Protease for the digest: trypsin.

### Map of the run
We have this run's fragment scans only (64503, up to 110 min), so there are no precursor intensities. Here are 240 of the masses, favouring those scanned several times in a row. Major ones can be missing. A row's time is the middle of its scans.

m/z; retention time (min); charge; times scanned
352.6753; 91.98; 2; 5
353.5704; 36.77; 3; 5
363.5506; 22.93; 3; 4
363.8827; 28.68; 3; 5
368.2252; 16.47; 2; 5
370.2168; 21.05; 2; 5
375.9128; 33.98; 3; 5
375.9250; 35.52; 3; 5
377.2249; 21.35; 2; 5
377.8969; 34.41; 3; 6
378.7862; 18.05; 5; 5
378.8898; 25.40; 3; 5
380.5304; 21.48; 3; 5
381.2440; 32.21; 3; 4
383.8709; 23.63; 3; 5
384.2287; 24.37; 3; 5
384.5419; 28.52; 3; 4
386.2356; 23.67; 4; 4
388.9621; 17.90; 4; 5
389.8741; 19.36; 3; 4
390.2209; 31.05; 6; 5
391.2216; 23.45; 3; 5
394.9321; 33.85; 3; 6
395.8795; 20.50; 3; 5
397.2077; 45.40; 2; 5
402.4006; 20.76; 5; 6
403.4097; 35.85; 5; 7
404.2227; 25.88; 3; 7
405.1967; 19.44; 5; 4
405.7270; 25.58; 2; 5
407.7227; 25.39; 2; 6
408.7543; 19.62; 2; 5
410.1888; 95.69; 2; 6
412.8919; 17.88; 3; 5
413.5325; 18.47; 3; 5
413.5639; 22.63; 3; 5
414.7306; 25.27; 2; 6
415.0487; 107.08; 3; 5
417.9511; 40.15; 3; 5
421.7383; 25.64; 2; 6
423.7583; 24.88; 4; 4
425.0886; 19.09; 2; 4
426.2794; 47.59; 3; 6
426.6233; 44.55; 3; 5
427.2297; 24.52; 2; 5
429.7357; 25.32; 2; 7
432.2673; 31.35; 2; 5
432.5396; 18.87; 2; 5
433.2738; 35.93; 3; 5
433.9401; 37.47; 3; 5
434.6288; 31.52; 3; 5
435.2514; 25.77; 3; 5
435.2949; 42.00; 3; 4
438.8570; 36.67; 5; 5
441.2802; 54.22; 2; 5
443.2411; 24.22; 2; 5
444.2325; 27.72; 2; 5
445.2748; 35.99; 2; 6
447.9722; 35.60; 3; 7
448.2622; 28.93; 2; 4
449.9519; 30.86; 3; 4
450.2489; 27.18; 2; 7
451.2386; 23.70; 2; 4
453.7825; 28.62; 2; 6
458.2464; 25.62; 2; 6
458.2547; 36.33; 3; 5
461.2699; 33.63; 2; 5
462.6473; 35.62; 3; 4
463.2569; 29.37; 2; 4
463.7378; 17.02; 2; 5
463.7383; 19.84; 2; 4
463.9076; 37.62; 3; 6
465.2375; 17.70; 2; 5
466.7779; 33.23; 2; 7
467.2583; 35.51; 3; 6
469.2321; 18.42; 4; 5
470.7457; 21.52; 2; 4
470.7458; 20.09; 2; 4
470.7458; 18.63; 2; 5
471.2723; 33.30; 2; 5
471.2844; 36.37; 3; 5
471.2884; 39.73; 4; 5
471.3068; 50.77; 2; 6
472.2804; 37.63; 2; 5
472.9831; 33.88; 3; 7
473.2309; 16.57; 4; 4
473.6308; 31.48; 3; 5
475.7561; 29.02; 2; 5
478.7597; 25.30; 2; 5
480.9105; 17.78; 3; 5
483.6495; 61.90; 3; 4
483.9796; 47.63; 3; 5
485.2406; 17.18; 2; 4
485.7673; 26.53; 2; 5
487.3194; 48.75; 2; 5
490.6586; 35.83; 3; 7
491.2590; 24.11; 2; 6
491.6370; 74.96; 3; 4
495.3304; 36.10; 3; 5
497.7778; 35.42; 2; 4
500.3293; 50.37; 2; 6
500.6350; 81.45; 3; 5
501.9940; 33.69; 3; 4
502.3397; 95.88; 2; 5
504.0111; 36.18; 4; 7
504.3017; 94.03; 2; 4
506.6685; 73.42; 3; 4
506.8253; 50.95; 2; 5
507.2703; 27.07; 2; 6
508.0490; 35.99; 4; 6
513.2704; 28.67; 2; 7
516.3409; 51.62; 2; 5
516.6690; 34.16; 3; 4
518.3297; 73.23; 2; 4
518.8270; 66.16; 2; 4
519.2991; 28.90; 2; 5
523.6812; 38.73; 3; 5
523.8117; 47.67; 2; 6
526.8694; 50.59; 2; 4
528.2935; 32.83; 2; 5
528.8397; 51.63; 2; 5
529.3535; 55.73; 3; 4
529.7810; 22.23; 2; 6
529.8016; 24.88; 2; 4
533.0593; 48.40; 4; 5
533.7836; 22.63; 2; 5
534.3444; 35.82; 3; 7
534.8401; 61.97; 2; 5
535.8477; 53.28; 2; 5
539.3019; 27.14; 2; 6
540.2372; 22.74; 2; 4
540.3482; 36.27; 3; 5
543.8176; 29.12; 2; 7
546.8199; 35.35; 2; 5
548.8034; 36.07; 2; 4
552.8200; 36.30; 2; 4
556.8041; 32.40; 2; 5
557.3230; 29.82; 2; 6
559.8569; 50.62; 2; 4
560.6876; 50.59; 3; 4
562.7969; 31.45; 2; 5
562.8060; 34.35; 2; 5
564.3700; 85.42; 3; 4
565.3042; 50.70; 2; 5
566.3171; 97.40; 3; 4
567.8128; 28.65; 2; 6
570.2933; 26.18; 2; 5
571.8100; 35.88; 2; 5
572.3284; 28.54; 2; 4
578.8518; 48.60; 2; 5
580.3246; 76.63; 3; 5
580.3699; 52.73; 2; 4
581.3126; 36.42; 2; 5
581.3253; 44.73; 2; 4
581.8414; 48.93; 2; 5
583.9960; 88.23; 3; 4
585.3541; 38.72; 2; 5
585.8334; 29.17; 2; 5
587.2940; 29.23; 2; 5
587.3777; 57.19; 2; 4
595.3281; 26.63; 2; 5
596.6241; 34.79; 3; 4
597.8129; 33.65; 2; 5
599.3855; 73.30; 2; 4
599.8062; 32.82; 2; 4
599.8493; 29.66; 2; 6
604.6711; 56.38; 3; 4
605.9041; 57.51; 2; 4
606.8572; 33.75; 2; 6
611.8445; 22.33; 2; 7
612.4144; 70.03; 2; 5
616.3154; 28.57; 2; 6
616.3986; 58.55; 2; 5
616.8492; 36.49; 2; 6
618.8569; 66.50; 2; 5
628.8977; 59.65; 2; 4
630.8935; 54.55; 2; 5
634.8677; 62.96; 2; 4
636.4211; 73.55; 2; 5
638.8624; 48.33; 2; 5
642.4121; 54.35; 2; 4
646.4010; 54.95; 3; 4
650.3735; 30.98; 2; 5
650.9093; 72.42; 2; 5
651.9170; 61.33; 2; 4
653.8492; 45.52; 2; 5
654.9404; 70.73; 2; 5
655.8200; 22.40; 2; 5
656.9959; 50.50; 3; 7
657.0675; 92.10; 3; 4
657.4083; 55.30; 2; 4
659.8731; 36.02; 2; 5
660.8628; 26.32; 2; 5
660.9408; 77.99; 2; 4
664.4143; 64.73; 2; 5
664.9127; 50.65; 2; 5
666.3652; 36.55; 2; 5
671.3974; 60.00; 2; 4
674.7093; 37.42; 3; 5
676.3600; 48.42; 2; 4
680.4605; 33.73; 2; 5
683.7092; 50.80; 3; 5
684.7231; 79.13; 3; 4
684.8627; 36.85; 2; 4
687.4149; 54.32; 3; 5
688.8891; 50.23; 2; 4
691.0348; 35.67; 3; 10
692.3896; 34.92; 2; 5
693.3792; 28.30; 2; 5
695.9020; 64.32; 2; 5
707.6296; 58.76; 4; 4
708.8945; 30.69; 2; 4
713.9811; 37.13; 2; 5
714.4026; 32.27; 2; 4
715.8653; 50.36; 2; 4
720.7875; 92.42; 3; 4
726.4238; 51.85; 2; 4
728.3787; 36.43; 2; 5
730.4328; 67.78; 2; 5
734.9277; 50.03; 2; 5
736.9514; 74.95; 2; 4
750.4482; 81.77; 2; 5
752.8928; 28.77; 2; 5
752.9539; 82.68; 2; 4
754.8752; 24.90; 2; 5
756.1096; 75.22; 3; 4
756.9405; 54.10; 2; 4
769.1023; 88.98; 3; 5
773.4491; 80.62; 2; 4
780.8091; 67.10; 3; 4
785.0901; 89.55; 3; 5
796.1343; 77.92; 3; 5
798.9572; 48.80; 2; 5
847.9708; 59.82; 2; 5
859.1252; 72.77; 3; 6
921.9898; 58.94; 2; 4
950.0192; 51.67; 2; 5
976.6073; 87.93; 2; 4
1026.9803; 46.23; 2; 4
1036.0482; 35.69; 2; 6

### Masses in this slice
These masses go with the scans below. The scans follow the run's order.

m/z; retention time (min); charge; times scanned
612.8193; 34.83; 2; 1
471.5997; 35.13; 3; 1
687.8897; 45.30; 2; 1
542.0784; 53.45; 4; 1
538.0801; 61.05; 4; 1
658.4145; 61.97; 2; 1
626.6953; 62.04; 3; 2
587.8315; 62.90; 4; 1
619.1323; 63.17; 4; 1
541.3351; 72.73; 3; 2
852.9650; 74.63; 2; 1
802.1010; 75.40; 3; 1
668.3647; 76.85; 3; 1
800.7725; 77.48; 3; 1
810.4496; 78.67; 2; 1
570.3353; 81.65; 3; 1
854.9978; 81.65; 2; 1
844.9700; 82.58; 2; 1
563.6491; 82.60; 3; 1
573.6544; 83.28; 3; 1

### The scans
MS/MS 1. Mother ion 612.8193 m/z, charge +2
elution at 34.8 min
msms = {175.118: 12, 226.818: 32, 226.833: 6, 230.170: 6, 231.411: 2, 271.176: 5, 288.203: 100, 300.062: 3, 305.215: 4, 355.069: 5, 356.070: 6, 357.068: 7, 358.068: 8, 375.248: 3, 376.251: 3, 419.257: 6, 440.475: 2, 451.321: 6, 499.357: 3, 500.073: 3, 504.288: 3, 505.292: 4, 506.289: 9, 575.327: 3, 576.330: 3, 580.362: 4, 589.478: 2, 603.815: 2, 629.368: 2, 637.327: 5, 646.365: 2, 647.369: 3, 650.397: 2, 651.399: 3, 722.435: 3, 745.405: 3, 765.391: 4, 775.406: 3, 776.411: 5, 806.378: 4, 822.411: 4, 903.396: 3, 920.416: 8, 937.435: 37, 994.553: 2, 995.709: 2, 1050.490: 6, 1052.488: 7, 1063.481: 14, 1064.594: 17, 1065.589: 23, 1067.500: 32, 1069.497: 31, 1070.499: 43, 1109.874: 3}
Peak annotations:
175.118: y1
288.203: y2
806.378: y7
419.257: b1
506.289: b2
637.327: b3
765.391: b4
822.411: b5
937.435: b6
271.176: y2-NH3
920.416: b6-NH3
603.815: precursor-H2O²⁺
305.215: cleaved tag
Sequence: [TMTpro]-NSMQGDIR [secure, 99%]

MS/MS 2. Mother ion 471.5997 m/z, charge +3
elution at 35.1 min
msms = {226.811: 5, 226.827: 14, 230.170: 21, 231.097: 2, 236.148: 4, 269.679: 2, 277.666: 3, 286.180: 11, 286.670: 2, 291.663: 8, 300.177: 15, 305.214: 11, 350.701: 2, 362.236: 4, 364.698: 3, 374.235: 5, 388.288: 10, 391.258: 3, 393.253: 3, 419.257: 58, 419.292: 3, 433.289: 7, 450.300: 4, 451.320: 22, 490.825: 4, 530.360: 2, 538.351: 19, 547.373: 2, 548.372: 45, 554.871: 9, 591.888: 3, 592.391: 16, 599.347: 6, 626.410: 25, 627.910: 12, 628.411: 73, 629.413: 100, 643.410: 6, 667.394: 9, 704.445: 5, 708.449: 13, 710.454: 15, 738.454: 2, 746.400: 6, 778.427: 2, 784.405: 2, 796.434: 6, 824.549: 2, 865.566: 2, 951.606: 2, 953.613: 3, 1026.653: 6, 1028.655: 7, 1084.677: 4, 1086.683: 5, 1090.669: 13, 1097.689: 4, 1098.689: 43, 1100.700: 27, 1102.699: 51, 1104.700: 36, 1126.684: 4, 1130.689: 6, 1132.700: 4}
Peak annotations:
451.320: y1
538.351: y2
269.679: y2²⁺
667.394: y3
796.434: y4
419.257: b1
746.400: b4
778.427: y4-H2O
599.347: b3-H2O
391.258: a1
305.214: cleaved tag
Sequence: [TMTpro]-NPTEESK[TMTpro] [secure, 98%]

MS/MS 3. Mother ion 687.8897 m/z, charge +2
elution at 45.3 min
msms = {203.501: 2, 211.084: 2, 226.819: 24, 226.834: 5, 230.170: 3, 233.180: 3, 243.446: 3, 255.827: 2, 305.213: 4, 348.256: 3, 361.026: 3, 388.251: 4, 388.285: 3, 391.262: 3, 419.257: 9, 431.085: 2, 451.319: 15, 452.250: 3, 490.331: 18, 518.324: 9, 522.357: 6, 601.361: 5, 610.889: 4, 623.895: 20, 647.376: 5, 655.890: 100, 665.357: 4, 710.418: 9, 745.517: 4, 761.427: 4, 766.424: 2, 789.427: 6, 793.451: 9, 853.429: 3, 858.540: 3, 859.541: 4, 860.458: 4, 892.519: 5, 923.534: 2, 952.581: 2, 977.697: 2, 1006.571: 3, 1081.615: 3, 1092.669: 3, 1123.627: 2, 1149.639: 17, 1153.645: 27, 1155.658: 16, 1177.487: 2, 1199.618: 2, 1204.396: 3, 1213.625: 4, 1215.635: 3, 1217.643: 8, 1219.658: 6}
Peak annotations:
451.319: y1
522.357: y2
710.418: y4
419.257: b1
518.324: b2
665.357: b3
853.429: b5
793.451: y5-CH4SO
892.519: y6-CH4SO
601.361: b3-CH4SO
789.427: b5-CH4SO
860.458: b6-CH4SO
391.262: a1
490.331: a2
655.890: precursor-CH4SO²⁺
305.213: cleaved tag
Sequence: [TMTpro]-NVM[Oxidation]GMAK[TMTpro] [secure, 99%]

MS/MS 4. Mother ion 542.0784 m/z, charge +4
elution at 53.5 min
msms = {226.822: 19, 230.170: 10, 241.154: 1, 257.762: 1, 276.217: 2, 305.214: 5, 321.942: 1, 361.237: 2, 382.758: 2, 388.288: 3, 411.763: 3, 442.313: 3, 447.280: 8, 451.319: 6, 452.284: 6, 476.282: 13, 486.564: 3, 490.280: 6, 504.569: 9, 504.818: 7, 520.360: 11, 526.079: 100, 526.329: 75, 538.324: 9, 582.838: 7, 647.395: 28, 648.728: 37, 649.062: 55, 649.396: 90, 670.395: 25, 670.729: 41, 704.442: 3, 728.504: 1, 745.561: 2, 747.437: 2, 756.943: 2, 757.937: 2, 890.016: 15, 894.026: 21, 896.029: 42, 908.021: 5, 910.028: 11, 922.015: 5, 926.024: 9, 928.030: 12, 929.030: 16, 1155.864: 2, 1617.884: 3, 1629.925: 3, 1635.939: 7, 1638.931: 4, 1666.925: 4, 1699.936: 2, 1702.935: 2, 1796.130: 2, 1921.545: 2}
Peak annotations:
451.319: y1
442.313: y2²⁺
520.360: y4²⁺
452.284: b1
361.237: b3²⁺
490.280: b5²⁺
649.396: y6-H2O²⁺
704.442: b3-NH3
526.079: precursor-CH4SO⁴⁺
305.214: cleaved tag
526.329: precursor-CH4SO⁴⁺ M+1
Sequence: [TMTpro]-FLREEM[Oxidation]GVK[TMTpro]K[TMTpro] [secure, 99%]

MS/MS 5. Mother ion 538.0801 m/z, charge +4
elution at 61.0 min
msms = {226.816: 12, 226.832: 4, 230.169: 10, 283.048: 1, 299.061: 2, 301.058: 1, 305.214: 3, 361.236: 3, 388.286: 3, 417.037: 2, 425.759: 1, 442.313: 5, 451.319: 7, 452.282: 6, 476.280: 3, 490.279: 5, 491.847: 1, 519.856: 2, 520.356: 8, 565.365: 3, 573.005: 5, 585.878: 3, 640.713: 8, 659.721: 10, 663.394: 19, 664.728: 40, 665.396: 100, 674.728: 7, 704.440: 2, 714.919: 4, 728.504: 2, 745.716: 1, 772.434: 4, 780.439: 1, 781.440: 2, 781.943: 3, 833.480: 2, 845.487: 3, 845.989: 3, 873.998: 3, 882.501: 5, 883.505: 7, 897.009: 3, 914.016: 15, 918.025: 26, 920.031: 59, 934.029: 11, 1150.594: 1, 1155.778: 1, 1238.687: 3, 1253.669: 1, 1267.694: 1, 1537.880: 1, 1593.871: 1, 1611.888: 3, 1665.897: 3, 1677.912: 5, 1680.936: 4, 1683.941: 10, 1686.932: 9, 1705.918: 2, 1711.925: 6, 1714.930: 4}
Against scan 4, this peptide measures about 15.99 Da lighter. The peaks in common include that scan's b1, b3²⁺, b5²⁺, y1, y2²⁺ and y4²⁺.
Peak annotations:
451.319: y1
442.313: y2²⁺
491.847: y3²⁺
520.356: y4²⁺
585.878: y5²⁺
714.919: y7²⁺
452.282: b1
565.365: b2
361.236: b3²⁺
425.759: b4²⁺
490.279: b5²⁺
704.440: b3-NH3
833.480: b4-NH3
1150.594: b7-NH3
305.214: cleaved tag
Sequence: [TMTpro]-FLREEMGVK[TMTpro]K[TMTpro] [probable, 90%]

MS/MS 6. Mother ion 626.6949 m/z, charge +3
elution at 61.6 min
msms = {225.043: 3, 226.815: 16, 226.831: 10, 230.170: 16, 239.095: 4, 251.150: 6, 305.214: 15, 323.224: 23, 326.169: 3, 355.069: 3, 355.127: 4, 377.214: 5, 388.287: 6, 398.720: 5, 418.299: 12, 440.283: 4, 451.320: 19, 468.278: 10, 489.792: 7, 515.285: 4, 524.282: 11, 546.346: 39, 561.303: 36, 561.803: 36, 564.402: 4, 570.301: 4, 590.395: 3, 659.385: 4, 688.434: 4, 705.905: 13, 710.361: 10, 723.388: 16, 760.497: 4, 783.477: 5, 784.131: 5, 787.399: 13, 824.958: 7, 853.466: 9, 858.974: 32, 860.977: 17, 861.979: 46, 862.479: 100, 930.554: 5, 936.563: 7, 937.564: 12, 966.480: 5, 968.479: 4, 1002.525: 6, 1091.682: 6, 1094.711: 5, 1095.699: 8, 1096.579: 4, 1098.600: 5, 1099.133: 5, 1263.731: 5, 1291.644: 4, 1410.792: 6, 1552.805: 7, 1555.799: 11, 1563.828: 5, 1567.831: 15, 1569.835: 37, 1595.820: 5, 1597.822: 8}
Peak annotations:
451.320: y1
1091.682: y8
546.346: y8²⁺
1263.731: y10
1410.792: y11
705.905: y11²⁺
468.278: b1
787.399: b4
590.395: y2-NH3
760.497: y4-NH3
440.283: a1
305.214: cleaved tag
Sequence: [TMTpro]-YFGDGTGVGLRK[TMTpro] [probable, 90%]

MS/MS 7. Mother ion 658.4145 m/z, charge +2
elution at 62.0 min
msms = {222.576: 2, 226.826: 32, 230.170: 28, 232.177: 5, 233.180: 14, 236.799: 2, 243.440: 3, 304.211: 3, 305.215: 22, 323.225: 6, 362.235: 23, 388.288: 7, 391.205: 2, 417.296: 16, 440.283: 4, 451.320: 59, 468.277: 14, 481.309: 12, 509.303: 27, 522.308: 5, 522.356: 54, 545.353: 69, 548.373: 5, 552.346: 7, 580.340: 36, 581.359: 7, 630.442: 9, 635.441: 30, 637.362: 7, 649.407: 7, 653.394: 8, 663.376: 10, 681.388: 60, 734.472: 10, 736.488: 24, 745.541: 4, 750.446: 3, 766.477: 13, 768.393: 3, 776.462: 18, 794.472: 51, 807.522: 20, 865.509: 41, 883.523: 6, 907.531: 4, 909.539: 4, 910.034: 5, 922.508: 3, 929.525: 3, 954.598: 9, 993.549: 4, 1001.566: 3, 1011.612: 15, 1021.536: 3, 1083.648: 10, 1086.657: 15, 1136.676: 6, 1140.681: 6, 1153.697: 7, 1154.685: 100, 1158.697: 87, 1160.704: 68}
Peak annotations:
451.320: y1
522.356: y2
635.441: y3
736.488: y4
807.522: y5
954.598: y6
362.235: b1
509.303: b2
580.340: b3
681.388: b4
794.472: b5
865.509: b6
663.376: b4-H2O
776.462: b5-H2O
481.309: a2
552.346: a3
653.394: a4
766.477: a5
649.407: precursor-H2O²⁺
305.215: cleaved tag
Sequence: [TMTpro]-GFATIAK[TMTpro] [secure, 99%]

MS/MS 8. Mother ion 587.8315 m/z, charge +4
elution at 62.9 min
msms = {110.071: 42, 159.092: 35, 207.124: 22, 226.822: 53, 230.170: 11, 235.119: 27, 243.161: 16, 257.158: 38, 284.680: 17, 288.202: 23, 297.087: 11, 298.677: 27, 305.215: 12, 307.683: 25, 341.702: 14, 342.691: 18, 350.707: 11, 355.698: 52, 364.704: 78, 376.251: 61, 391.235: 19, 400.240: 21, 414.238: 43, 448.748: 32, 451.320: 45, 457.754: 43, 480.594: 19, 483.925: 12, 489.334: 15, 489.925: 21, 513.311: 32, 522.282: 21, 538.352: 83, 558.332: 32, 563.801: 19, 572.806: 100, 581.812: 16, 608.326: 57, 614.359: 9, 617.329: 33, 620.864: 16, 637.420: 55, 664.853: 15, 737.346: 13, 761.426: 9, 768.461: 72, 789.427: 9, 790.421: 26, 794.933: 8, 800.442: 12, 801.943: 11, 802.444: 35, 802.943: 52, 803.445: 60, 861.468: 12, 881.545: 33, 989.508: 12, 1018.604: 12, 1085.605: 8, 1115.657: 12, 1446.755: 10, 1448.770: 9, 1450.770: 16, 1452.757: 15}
Peak annotations:
451.320: y1
538.352: y2
637.420: y3
768.461: y4
881.545: y5
1018.604: y6
1115.657: y7
558.332: y7²⁺
761.426: y11²⁺
376.251: b1
513.311: b2
257.158: b2²⁺
614.359: b3
307.683: b3²⁺
364.704: b4²⁺
414.238: b5²⁺
457.754: b6²⁺
581.812: b8²⁺
617.329: b9²⁺
489.925: b11³⁺
802.444: y12-NH3²⁺
298.677: b3-H2O²⁺
355.698: b4-H2O²⁺
448.748: b6-H2O²⁺
522.282: b7-H2O²⁺
572.806: b8-H2O²⁺
608.326: b9-H2O²⁺
207.124: int. PH-CO
235.119: int. PH
110.071: imm(H)
305.215: cleaved tag
802.943: y12-NH3²⁺ M+1
803.445: y12-NH3²⁺ M+2
Sequence: [TMTpro]-AHTNVSFTAPHLMVSK[TMTpro] [secure, 99%]

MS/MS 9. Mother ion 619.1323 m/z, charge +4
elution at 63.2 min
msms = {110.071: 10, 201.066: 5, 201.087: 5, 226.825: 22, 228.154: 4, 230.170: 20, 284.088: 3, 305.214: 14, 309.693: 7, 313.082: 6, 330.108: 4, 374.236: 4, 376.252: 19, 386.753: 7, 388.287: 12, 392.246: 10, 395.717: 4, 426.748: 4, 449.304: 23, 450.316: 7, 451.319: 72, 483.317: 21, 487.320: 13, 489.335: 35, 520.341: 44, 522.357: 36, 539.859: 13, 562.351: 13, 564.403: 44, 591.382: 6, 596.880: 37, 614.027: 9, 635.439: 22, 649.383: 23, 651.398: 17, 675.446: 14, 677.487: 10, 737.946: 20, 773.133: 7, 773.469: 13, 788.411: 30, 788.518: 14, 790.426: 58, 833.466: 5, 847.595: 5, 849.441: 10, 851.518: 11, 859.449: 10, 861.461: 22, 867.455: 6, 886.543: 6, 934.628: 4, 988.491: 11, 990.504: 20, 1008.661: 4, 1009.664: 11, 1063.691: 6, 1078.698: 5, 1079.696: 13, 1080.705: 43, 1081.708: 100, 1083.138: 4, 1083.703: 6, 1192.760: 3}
Peak annotations:
451.319: y1
564.403: y2
635.439: y3
386.753: y4²⁺
886.543: y5
483.317: b3²⁺
539.859: b4²⁺
1192.760: b5
596.880: b5²⁺
737.946: b8²⁺
110.071: imm(H)
305.214: cleaved tag
Sequence: [TMTpro]-IK[TMTpro]DINPQGINHALK[TMTpro] [secure, 99%]

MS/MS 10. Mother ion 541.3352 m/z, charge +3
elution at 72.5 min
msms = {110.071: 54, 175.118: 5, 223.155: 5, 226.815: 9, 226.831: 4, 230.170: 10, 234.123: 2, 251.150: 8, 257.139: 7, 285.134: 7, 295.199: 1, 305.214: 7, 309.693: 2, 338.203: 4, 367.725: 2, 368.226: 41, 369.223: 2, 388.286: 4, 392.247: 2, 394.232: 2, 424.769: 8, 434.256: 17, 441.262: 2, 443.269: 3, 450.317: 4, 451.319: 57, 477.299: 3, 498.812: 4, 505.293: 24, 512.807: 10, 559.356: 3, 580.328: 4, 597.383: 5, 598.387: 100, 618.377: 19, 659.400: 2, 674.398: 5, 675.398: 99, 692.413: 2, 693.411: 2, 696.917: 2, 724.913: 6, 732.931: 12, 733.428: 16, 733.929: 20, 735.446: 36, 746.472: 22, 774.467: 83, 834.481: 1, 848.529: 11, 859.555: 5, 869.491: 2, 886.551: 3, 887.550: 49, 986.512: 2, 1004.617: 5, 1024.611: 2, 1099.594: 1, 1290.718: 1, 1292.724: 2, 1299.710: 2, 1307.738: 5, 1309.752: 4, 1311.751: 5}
Peak annotations:
451.319: y1
598.387: y2
735.446: y3
368.226: y3²⁺
848.529: y4
424.769: y4²⁺
1004.617: y6
559.356: y7²⁺
434.256: b1
505.293: b2
618.377: b3
675.398: b4
774.467: b5
887.550: b6
1024.611: b7
512.807: b7²⁺
477.299: a2
746.472: a5
859.555: a6
223.155: int. LH-CO
251.150: int. LH
257.139: int. HF-CO
285.134: int. HF
110.071: imm(H)
305.214: cleaved tag
Sequence: [TMTpro]-EALGVLHFK[TMTpro] [secure, 99%]

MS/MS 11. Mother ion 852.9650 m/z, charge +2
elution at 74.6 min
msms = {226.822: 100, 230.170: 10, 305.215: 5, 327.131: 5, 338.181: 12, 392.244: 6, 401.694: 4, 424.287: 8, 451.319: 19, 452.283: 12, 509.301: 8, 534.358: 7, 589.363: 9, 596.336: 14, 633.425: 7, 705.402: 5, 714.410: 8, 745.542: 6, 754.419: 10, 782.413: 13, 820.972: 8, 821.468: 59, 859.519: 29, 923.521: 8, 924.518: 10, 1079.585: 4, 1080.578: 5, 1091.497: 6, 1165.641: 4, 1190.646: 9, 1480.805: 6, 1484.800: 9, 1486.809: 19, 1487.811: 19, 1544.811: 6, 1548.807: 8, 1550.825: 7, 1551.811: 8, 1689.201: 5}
Peak annotations:
451.319: y1
923.521: y5
452.283: b1
509.301: b2
596.336: b3
782.413: b4
534.358: y2-CH4SO
633.425: y3-CH4SO
859.519: y5-CH4SO
424.287: a1
754.419: a4
820.972: precursor-CH4SO²⁺
305.215: cleaved tag
Sequence: [TMTpro]-FGSWPEVM[Oxidation]K[TMTpro] [secure, 98%]

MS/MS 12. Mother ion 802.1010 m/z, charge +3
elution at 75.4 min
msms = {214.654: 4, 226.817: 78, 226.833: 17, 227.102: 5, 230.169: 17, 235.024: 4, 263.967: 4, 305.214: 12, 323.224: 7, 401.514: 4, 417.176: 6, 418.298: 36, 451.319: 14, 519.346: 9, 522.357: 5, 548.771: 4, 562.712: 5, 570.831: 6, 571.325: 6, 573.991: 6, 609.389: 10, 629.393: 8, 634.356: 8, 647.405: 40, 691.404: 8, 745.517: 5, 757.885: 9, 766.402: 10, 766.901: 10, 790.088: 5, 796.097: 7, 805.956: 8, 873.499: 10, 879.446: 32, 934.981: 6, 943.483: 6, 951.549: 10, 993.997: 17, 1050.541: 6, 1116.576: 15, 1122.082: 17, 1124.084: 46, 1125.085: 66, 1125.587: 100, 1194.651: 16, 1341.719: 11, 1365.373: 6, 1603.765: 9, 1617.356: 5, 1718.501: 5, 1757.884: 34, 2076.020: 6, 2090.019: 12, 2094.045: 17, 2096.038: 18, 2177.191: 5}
Peak annotations:
951.549: y5
1194.651: y7
1341.719: y8
766.402: y9²⁺
1757.884: y11
879.446: y11²⁺
943.483: y12²⁺
993.997: y13²⁺
418.298: b1
519.346: b2
647.405: b3
873.499: b5
757.885: y9-NH3²⁺
629.393: b3-H2O
796.097: precursor-H2O³⁺
417.176: int. PEW[Trp->Kynurenin]
305.214: cleaved tag
766.901: y9²⁺ M+1
Sequence: [TMTpro]-LTQPEW[Trp->Kynurenin]FGWSQEK[TMTpro]R [probable, 90%]

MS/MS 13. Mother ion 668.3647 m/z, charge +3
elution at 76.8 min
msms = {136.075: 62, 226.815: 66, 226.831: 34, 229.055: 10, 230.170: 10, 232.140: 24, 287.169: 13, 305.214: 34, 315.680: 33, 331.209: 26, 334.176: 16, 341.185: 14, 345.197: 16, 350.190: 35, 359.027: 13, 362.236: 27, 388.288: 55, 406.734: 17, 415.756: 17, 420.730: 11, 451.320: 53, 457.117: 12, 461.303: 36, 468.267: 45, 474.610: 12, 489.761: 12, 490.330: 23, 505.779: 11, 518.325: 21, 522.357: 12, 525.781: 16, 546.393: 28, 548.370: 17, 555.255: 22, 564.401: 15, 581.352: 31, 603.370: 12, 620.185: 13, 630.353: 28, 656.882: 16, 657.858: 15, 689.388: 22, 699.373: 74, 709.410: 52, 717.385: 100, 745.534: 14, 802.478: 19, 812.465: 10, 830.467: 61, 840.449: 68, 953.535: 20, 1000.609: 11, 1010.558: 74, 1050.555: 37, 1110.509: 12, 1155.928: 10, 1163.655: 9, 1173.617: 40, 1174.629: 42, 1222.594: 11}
Peak annotations:
232.140: y2
331.209: y3
468.267: y4
581.352: y5
709.410: y6
840.449: y7
420.730: y7²⁺
953.535: y8
1010.558: y9
505.779: y9²⁺
1173.617: y10
362.236: b1
630.353: b4
717.385: b5
830.467: b6
1050.555: b8
699.373: b5-H2O
812.465: b6-H2O
689.388: a5
802.478: a6
334.176: int. LYG
136.075: imm(Y)
305.214: cleaved tag
1174.629: y10 M+1
Sequence: [TMTpro]-GPNGSLYGLMQLHVGR [secure, 99%]

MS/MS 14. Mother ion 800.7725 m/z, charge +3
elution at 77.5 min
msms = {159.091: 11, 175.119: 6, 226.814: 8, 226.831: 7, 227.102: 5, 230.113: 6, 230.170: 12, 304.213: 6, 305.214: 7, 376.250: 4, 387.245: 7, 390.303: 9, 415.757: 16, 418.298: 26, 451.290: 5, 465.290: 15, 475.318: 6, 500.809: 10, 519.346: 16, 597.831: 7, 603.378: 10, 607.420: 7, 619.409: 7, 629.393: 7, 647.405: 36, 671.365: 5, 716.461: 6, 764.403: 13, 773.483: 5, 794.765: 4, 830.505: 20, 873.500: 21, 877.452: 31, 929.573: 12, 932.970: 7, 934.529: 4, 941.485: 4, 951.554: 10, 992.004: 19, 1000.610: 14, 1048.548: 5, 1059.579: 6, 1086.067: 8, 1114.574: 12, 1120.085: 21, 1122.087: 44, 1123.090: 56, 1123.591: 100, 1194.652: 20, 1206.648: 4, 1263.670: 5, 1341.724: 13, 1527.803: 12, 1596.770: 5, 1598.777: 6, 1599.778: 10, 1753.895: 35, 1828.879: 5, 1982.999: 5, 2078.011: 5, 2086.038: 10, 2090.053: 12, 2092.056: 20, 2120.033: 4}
Against scan 12, the neutral mass is about 3.99 Da lighter. Recurring here: that scan's b1, b2, b3, b5, y5, y7 and y8. Shifted by that mass, divided by the ion's charge: that scan's y9²⁺ to 764.403, y11 to 1753.895, y11²⁺ to 877.452, y12²⁺ to 941.485, y13²⁺ to 992.004.
Peak annotations:
175.119: y1
607.420: y2
304.213: y2²⁺
951.554: y5
1194.652: y7
597.831: y7²⁺
1341.724: y8
671.365: y8²⁺
1527.803: y9
764.403: y9²⁺
1753.895: y11
877.452: y11²⁺
941.485: y12²⁺
1982.999: y13
992.004: y13²⁺
418.298: b1
519.346: b2
647.405: b3
873.500: b5
1059.579: b6
1206.648: b7
1263.670: b8
934.529: y5-NH3
932.970: y12-NH3²⁺
629.393: b3-H2O
390.303: a1
619.409: a3
794.765: precursor-H2O³⁺
227.102: int. PE
230.113: int. TQ
159.091: imm(W)
305.214: cleaved tag
Sequence: [TMTpro]-LTQPEWFGWSQEK[TMTpro]R [secure, 99%]

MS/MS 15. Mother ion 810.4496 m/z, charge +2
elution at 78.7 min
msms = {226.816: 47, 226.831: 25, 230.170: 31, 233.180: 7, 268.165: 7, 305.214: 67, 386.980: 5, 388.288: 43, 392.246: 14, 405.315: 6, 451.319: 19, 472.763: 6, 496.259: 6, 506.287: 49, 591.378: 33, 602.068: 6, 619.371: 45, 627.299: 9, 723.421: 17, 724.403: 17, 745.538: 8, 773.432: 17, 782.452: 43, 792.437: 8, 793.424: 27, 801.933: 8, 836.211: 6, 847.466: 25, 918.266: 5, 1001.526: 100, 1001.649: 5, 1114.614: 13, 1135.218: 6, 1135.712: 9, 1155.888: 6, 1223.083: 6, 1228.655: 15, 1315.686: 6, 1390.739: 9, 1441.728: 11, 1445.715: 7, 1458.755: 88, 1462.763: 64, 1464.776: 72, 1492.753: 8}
Peak annotations:
773.432: y7
1001.526: y9
1228.655: y11
392.246: b1
506.287: b2
619.371: b3
847.466: b5
1114.614: b8
591.378: a3
801.933: precursor-NH3²⁺
268.165: int. PLG
496.259: int. PMPLG
627.299: int. PMPLGM
305.214: cleaved tag
Sequence: [TMTpro]-SNIPMPLGMVTR [probable, 90%]

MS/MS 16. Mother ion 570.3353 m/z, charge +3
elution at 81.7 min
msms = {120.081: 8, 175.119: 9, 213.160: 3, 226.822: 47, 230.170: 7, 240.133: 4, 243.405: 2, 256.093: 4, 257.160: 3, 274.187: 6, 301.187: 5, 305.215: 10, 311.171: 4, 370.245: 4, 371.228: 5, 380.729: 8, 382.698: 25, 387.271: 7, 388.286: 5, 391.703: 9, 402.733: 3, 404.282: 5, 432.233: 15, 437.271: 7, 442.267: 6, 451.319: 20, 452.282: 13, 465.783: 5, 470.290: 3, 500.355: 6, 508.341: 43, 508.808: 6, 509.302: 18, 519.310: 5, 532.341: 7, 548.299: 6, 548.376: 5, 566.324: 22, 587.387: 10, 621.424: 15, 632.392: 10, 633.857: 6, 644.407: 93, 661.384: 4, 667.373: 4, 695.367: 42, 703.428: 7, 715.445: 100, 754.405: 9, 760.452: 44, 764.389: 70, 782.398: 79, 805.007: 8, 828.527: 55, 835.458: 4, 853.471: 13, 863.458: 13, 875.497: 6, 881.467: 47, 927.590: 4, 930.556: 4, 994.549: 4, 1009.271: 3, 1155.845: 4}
Peak annotations:
175.119: y1
274.187: y2
387.271: y3
500.355: y4
587.387: y5
644.407: y6
715.445: y7
828.527: y8
927.590: y9
452.282: b1
509.302: b2
566.324: b3
695.367: b4
782.398: b5
881.467: b6
994.549: b7
257.160: y2-NH3
370.245: y3-NH3
764.389: b5-H2O
863.458: b6-H2O
667.373: a4
754.405: a5
853.471: a6
213.160: int. VL
371.228: int. SVLA
120.081: imm(F)
305.215: cleaved tag
Sequence: [TMTpro]-FGGESVLAGSIIVR [secure, 99%]

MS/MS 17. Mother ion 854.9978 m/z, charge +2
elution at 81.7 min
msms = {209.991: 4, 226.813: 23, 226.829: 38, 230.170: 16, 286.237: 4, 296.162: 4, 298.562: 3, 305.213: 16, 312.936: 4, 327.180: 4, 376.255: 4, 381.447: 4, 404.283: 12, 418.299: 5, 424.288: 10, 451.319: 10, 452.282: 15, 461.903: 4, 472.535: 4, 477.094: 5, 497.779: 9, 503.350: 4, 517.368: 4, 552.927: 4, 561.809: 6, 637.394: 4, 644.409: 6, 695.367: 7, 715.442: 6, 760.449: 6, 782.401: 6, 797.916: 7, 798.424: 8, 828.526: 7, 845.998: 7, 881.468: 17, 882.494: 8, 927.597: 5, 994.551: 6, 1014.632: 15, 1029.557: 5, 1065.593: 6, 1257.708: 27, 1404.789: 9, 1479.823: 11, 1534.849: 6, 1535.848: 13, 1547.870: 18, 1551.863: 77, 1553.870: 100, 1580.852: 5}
The same neutral mass as scan 16, at another charge and at about the same time. The peaks in common include that scan's b4, b5, b6, b7, y6, y7, y8 and y9.
Peak annotations:
644.409: y6
715.442: y7
828.526: y8
927.597: y9
1014.632: y10
1257.708: y13
452.282: b1
695.367: b4
782.401: b5
881.468: b6
994.551: b7
1065.593: b8
1534.849: b13
424.288: a1
845.998: precursor-H2O²⁺
305.213: cleaved tag
Sequence: [TMTpro]-FGGESVLAGSIIVR [secure, 99%]

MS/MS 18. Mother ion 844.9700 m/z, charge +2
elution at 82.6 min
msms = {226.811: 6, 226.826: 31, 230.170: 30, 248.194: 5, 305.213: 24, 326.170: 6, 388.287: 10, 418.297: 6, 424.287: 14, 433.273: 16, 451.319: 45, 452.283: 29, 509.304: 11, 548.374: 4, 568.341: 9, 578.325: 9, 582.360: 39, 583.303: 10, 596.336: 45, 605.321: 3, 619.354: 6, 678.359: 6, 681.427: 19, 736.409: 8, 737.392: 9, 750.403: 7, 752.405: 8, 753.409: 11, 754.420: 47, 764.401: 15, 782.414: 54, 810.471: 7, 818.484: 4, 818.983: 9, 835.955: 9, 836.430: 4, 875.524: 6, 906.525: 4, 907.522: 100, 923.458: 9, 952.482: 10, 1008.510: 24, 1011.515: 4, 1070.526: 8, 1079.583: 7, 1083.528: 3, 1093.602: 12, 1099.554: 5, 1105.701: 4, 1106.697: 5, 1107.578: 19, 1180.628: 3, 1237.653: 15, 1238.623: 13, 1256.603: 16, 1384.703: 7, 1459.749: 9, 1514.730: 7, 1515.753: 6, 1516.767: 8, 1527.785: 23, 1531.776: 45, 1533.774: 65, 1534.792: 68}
Compared with scan 11, the neutral mass is about 15.99 Da lighter. Shared peaks include scan 11's b1, b2, b3, b4 and y1. Shifted by that mass: that scan's y5 to 907.522.
Peak annotations:
451.319: y1
582.360: y2
681.427: y3
810.471: y4
907.522: y5
1093.602: y6
1180.628: y7
1237.653: y8
452.283: b1
509.304: b2
596.336: b3
782.414: b4
1008.510: b6
1107.578: b7
1238.623: b8
578.325: b3-H2O
764.401: b4-H2O
424.287: a1
568.341: a3
754.420: a4
1079.583: a7
326.170: int. PEV
305.213: cleaved tag
Sequence: [TMTpro]-FGSWPEVMK[TMTpro] [secure, 99%]
Likely interfering peptide: [TMTpro]-QWFGEFISQSR, charge 2, m/z 844.94; its peaks: b2 619.354, y6 737.392, y8 923.458, b5 952.482, y9 1070.526, b6 1099.554, y10 1256.603

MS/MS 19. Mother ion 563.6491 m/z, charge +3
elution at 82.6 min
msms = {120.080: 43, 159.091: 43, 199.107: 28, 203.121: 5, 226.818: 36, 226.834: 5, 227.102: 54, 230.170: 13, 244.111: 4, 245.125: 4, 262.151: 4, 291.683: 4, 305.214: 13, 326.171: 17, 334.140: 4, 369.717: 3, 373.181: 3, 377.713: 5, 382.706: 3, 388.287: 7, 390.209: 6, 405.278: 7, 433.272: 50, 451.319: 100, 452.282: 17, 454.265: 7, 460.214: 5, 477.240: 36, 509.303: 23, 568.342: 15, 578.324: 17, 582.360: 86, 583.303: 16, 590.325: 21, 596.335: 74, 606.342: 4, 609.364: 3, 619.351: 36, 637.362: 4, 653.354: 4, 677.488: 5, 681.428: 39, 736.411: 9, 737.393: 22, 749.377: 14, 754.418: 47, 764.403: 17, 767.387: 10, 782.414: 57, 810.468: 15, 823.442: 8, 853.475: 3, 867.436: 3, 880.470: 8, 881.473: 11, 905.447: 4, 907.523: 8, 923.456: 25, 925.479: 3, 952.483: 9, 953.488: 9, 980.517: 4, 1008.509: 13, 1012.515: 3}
Same neutral mass as scan 18, at another charge and at about the same time. Shared peaks include that scan's b3, b4, b6, y1, y2, y3, y4 and y5.
Peak annotations:
451.319: y1
582.360: y2
291.683: y2²⁺
681.428: y3
810.468: y4
907.523: y5
454.265: y5²⁺
452.282: b1
509.303: b2
596.335: b3
782.414: b4
1008.509: b6
578.324: b3-H2O
764.403: b4-H2O
568.342: a3
754.418: a4
980.517: a6
199.107: int. PE-CO
227.102: int. PE
326.171: int. PEV
120.080: imm(F)
159.091: imm(W)
305.214: cleaved tag
Sequence: [TMTpro]-FGSWPEVMK[TMTpro] [secure, 99%]
Likely interfering peptide: [TMTpro]-QWFGEFISQSR, charge 3, m/z 563.63; its peaks: y2 262.151, y3 390.209, y4 477.240, y5 590.325, b2 619.351, y6 737.393, b4 823.442, y8 923.456, b5 952.483

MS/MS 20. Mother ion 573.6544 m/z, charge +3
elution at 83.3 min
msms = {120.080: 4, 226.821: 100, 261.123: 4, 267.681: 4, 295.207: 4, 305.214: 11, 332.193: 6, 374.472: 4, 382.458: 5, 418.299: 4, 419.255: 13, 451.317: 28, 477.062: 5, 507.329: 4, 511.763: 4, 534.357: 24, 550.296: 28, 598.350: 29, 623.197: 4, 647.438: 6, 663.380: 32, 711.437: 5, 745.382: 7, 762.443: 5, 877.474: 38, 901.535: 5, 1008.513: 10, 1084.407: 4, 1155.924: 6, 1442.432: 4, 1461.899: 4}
Peak annotations:
451.317: y1
598.350: y2
711.437: y3
419.255: b1
550.296: b2
663.380: b3
762.443: b4
877.474: b5
1008.513: b6
534.357: y2-CH4SO
647.438: y3-CH4SO
305.214: cleaved tag
Sequence: [TMTpro]-NMLVDMIM[Oxidation]K[TMTpro] [secure, 99%]

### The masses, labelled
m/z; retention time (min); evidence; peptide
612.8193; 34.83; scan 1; [TMTpro]-NSMQGDIR
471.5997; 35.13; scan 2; [TMTpro]-NPTEESK[TMTpro]
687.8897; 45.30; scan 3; [TMTpro]-NVM[Oxidation]GMAK[TMTpro]
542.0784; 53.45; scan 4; [TMTpro]-FLREEM[Oxidation]GVK[TMTpro]K[TMTpro]
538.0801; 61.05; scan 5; [TMTpro]-FLREEMGVK[TMTpro]K[TMTpro]
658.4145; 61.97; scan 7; [TMTpro]-GFATIAK[TMTpro]
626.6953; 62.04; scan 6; [TMTpro]-YFGDGTGVGLRK[TMTpro]
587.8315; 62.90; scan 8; [TMTpro]-AHTNVSFTAPHLMVSK[TMTpro]
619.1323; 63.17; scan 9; [TMTpro]-IK[TMTpro]DINPQGINHALK[TMTpro]
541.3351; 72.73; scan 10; [TMTpro]-EALGVLHFK[TMTpro]
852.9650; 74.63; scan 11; [TMTpro]-FGSWPEVM[Oxidation]K[TMTpro]
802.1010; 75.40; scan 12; [TMTpro]-LTQPEW[Trp->Kynurenin]FGWSQEK[TMTpro]R
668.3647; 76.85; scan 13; [TMTpro]-GPNGSLYGLMQLHVGR
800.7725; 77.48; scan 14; [TMTpro]-LTQPEWFGWSQEK[TMTpro]R
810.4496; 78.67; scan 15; [TMTpro]-SNIPMPLGMVTR
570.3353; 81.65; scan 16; [TMTpro]-FGGESVLAGSIIVR
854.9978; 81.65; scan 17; [TMTpro]-FGGESVLAGSIIVR
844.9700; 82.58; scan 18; [TMTpro]-FGSWPEVMK[TMTpro]
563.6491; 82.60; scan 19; [TMTpro]-FGSWPEVMK[TMTpro]
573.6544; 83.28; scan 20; [TMTpro]-NMLVDMIM[Oxidation]K[TMTpro]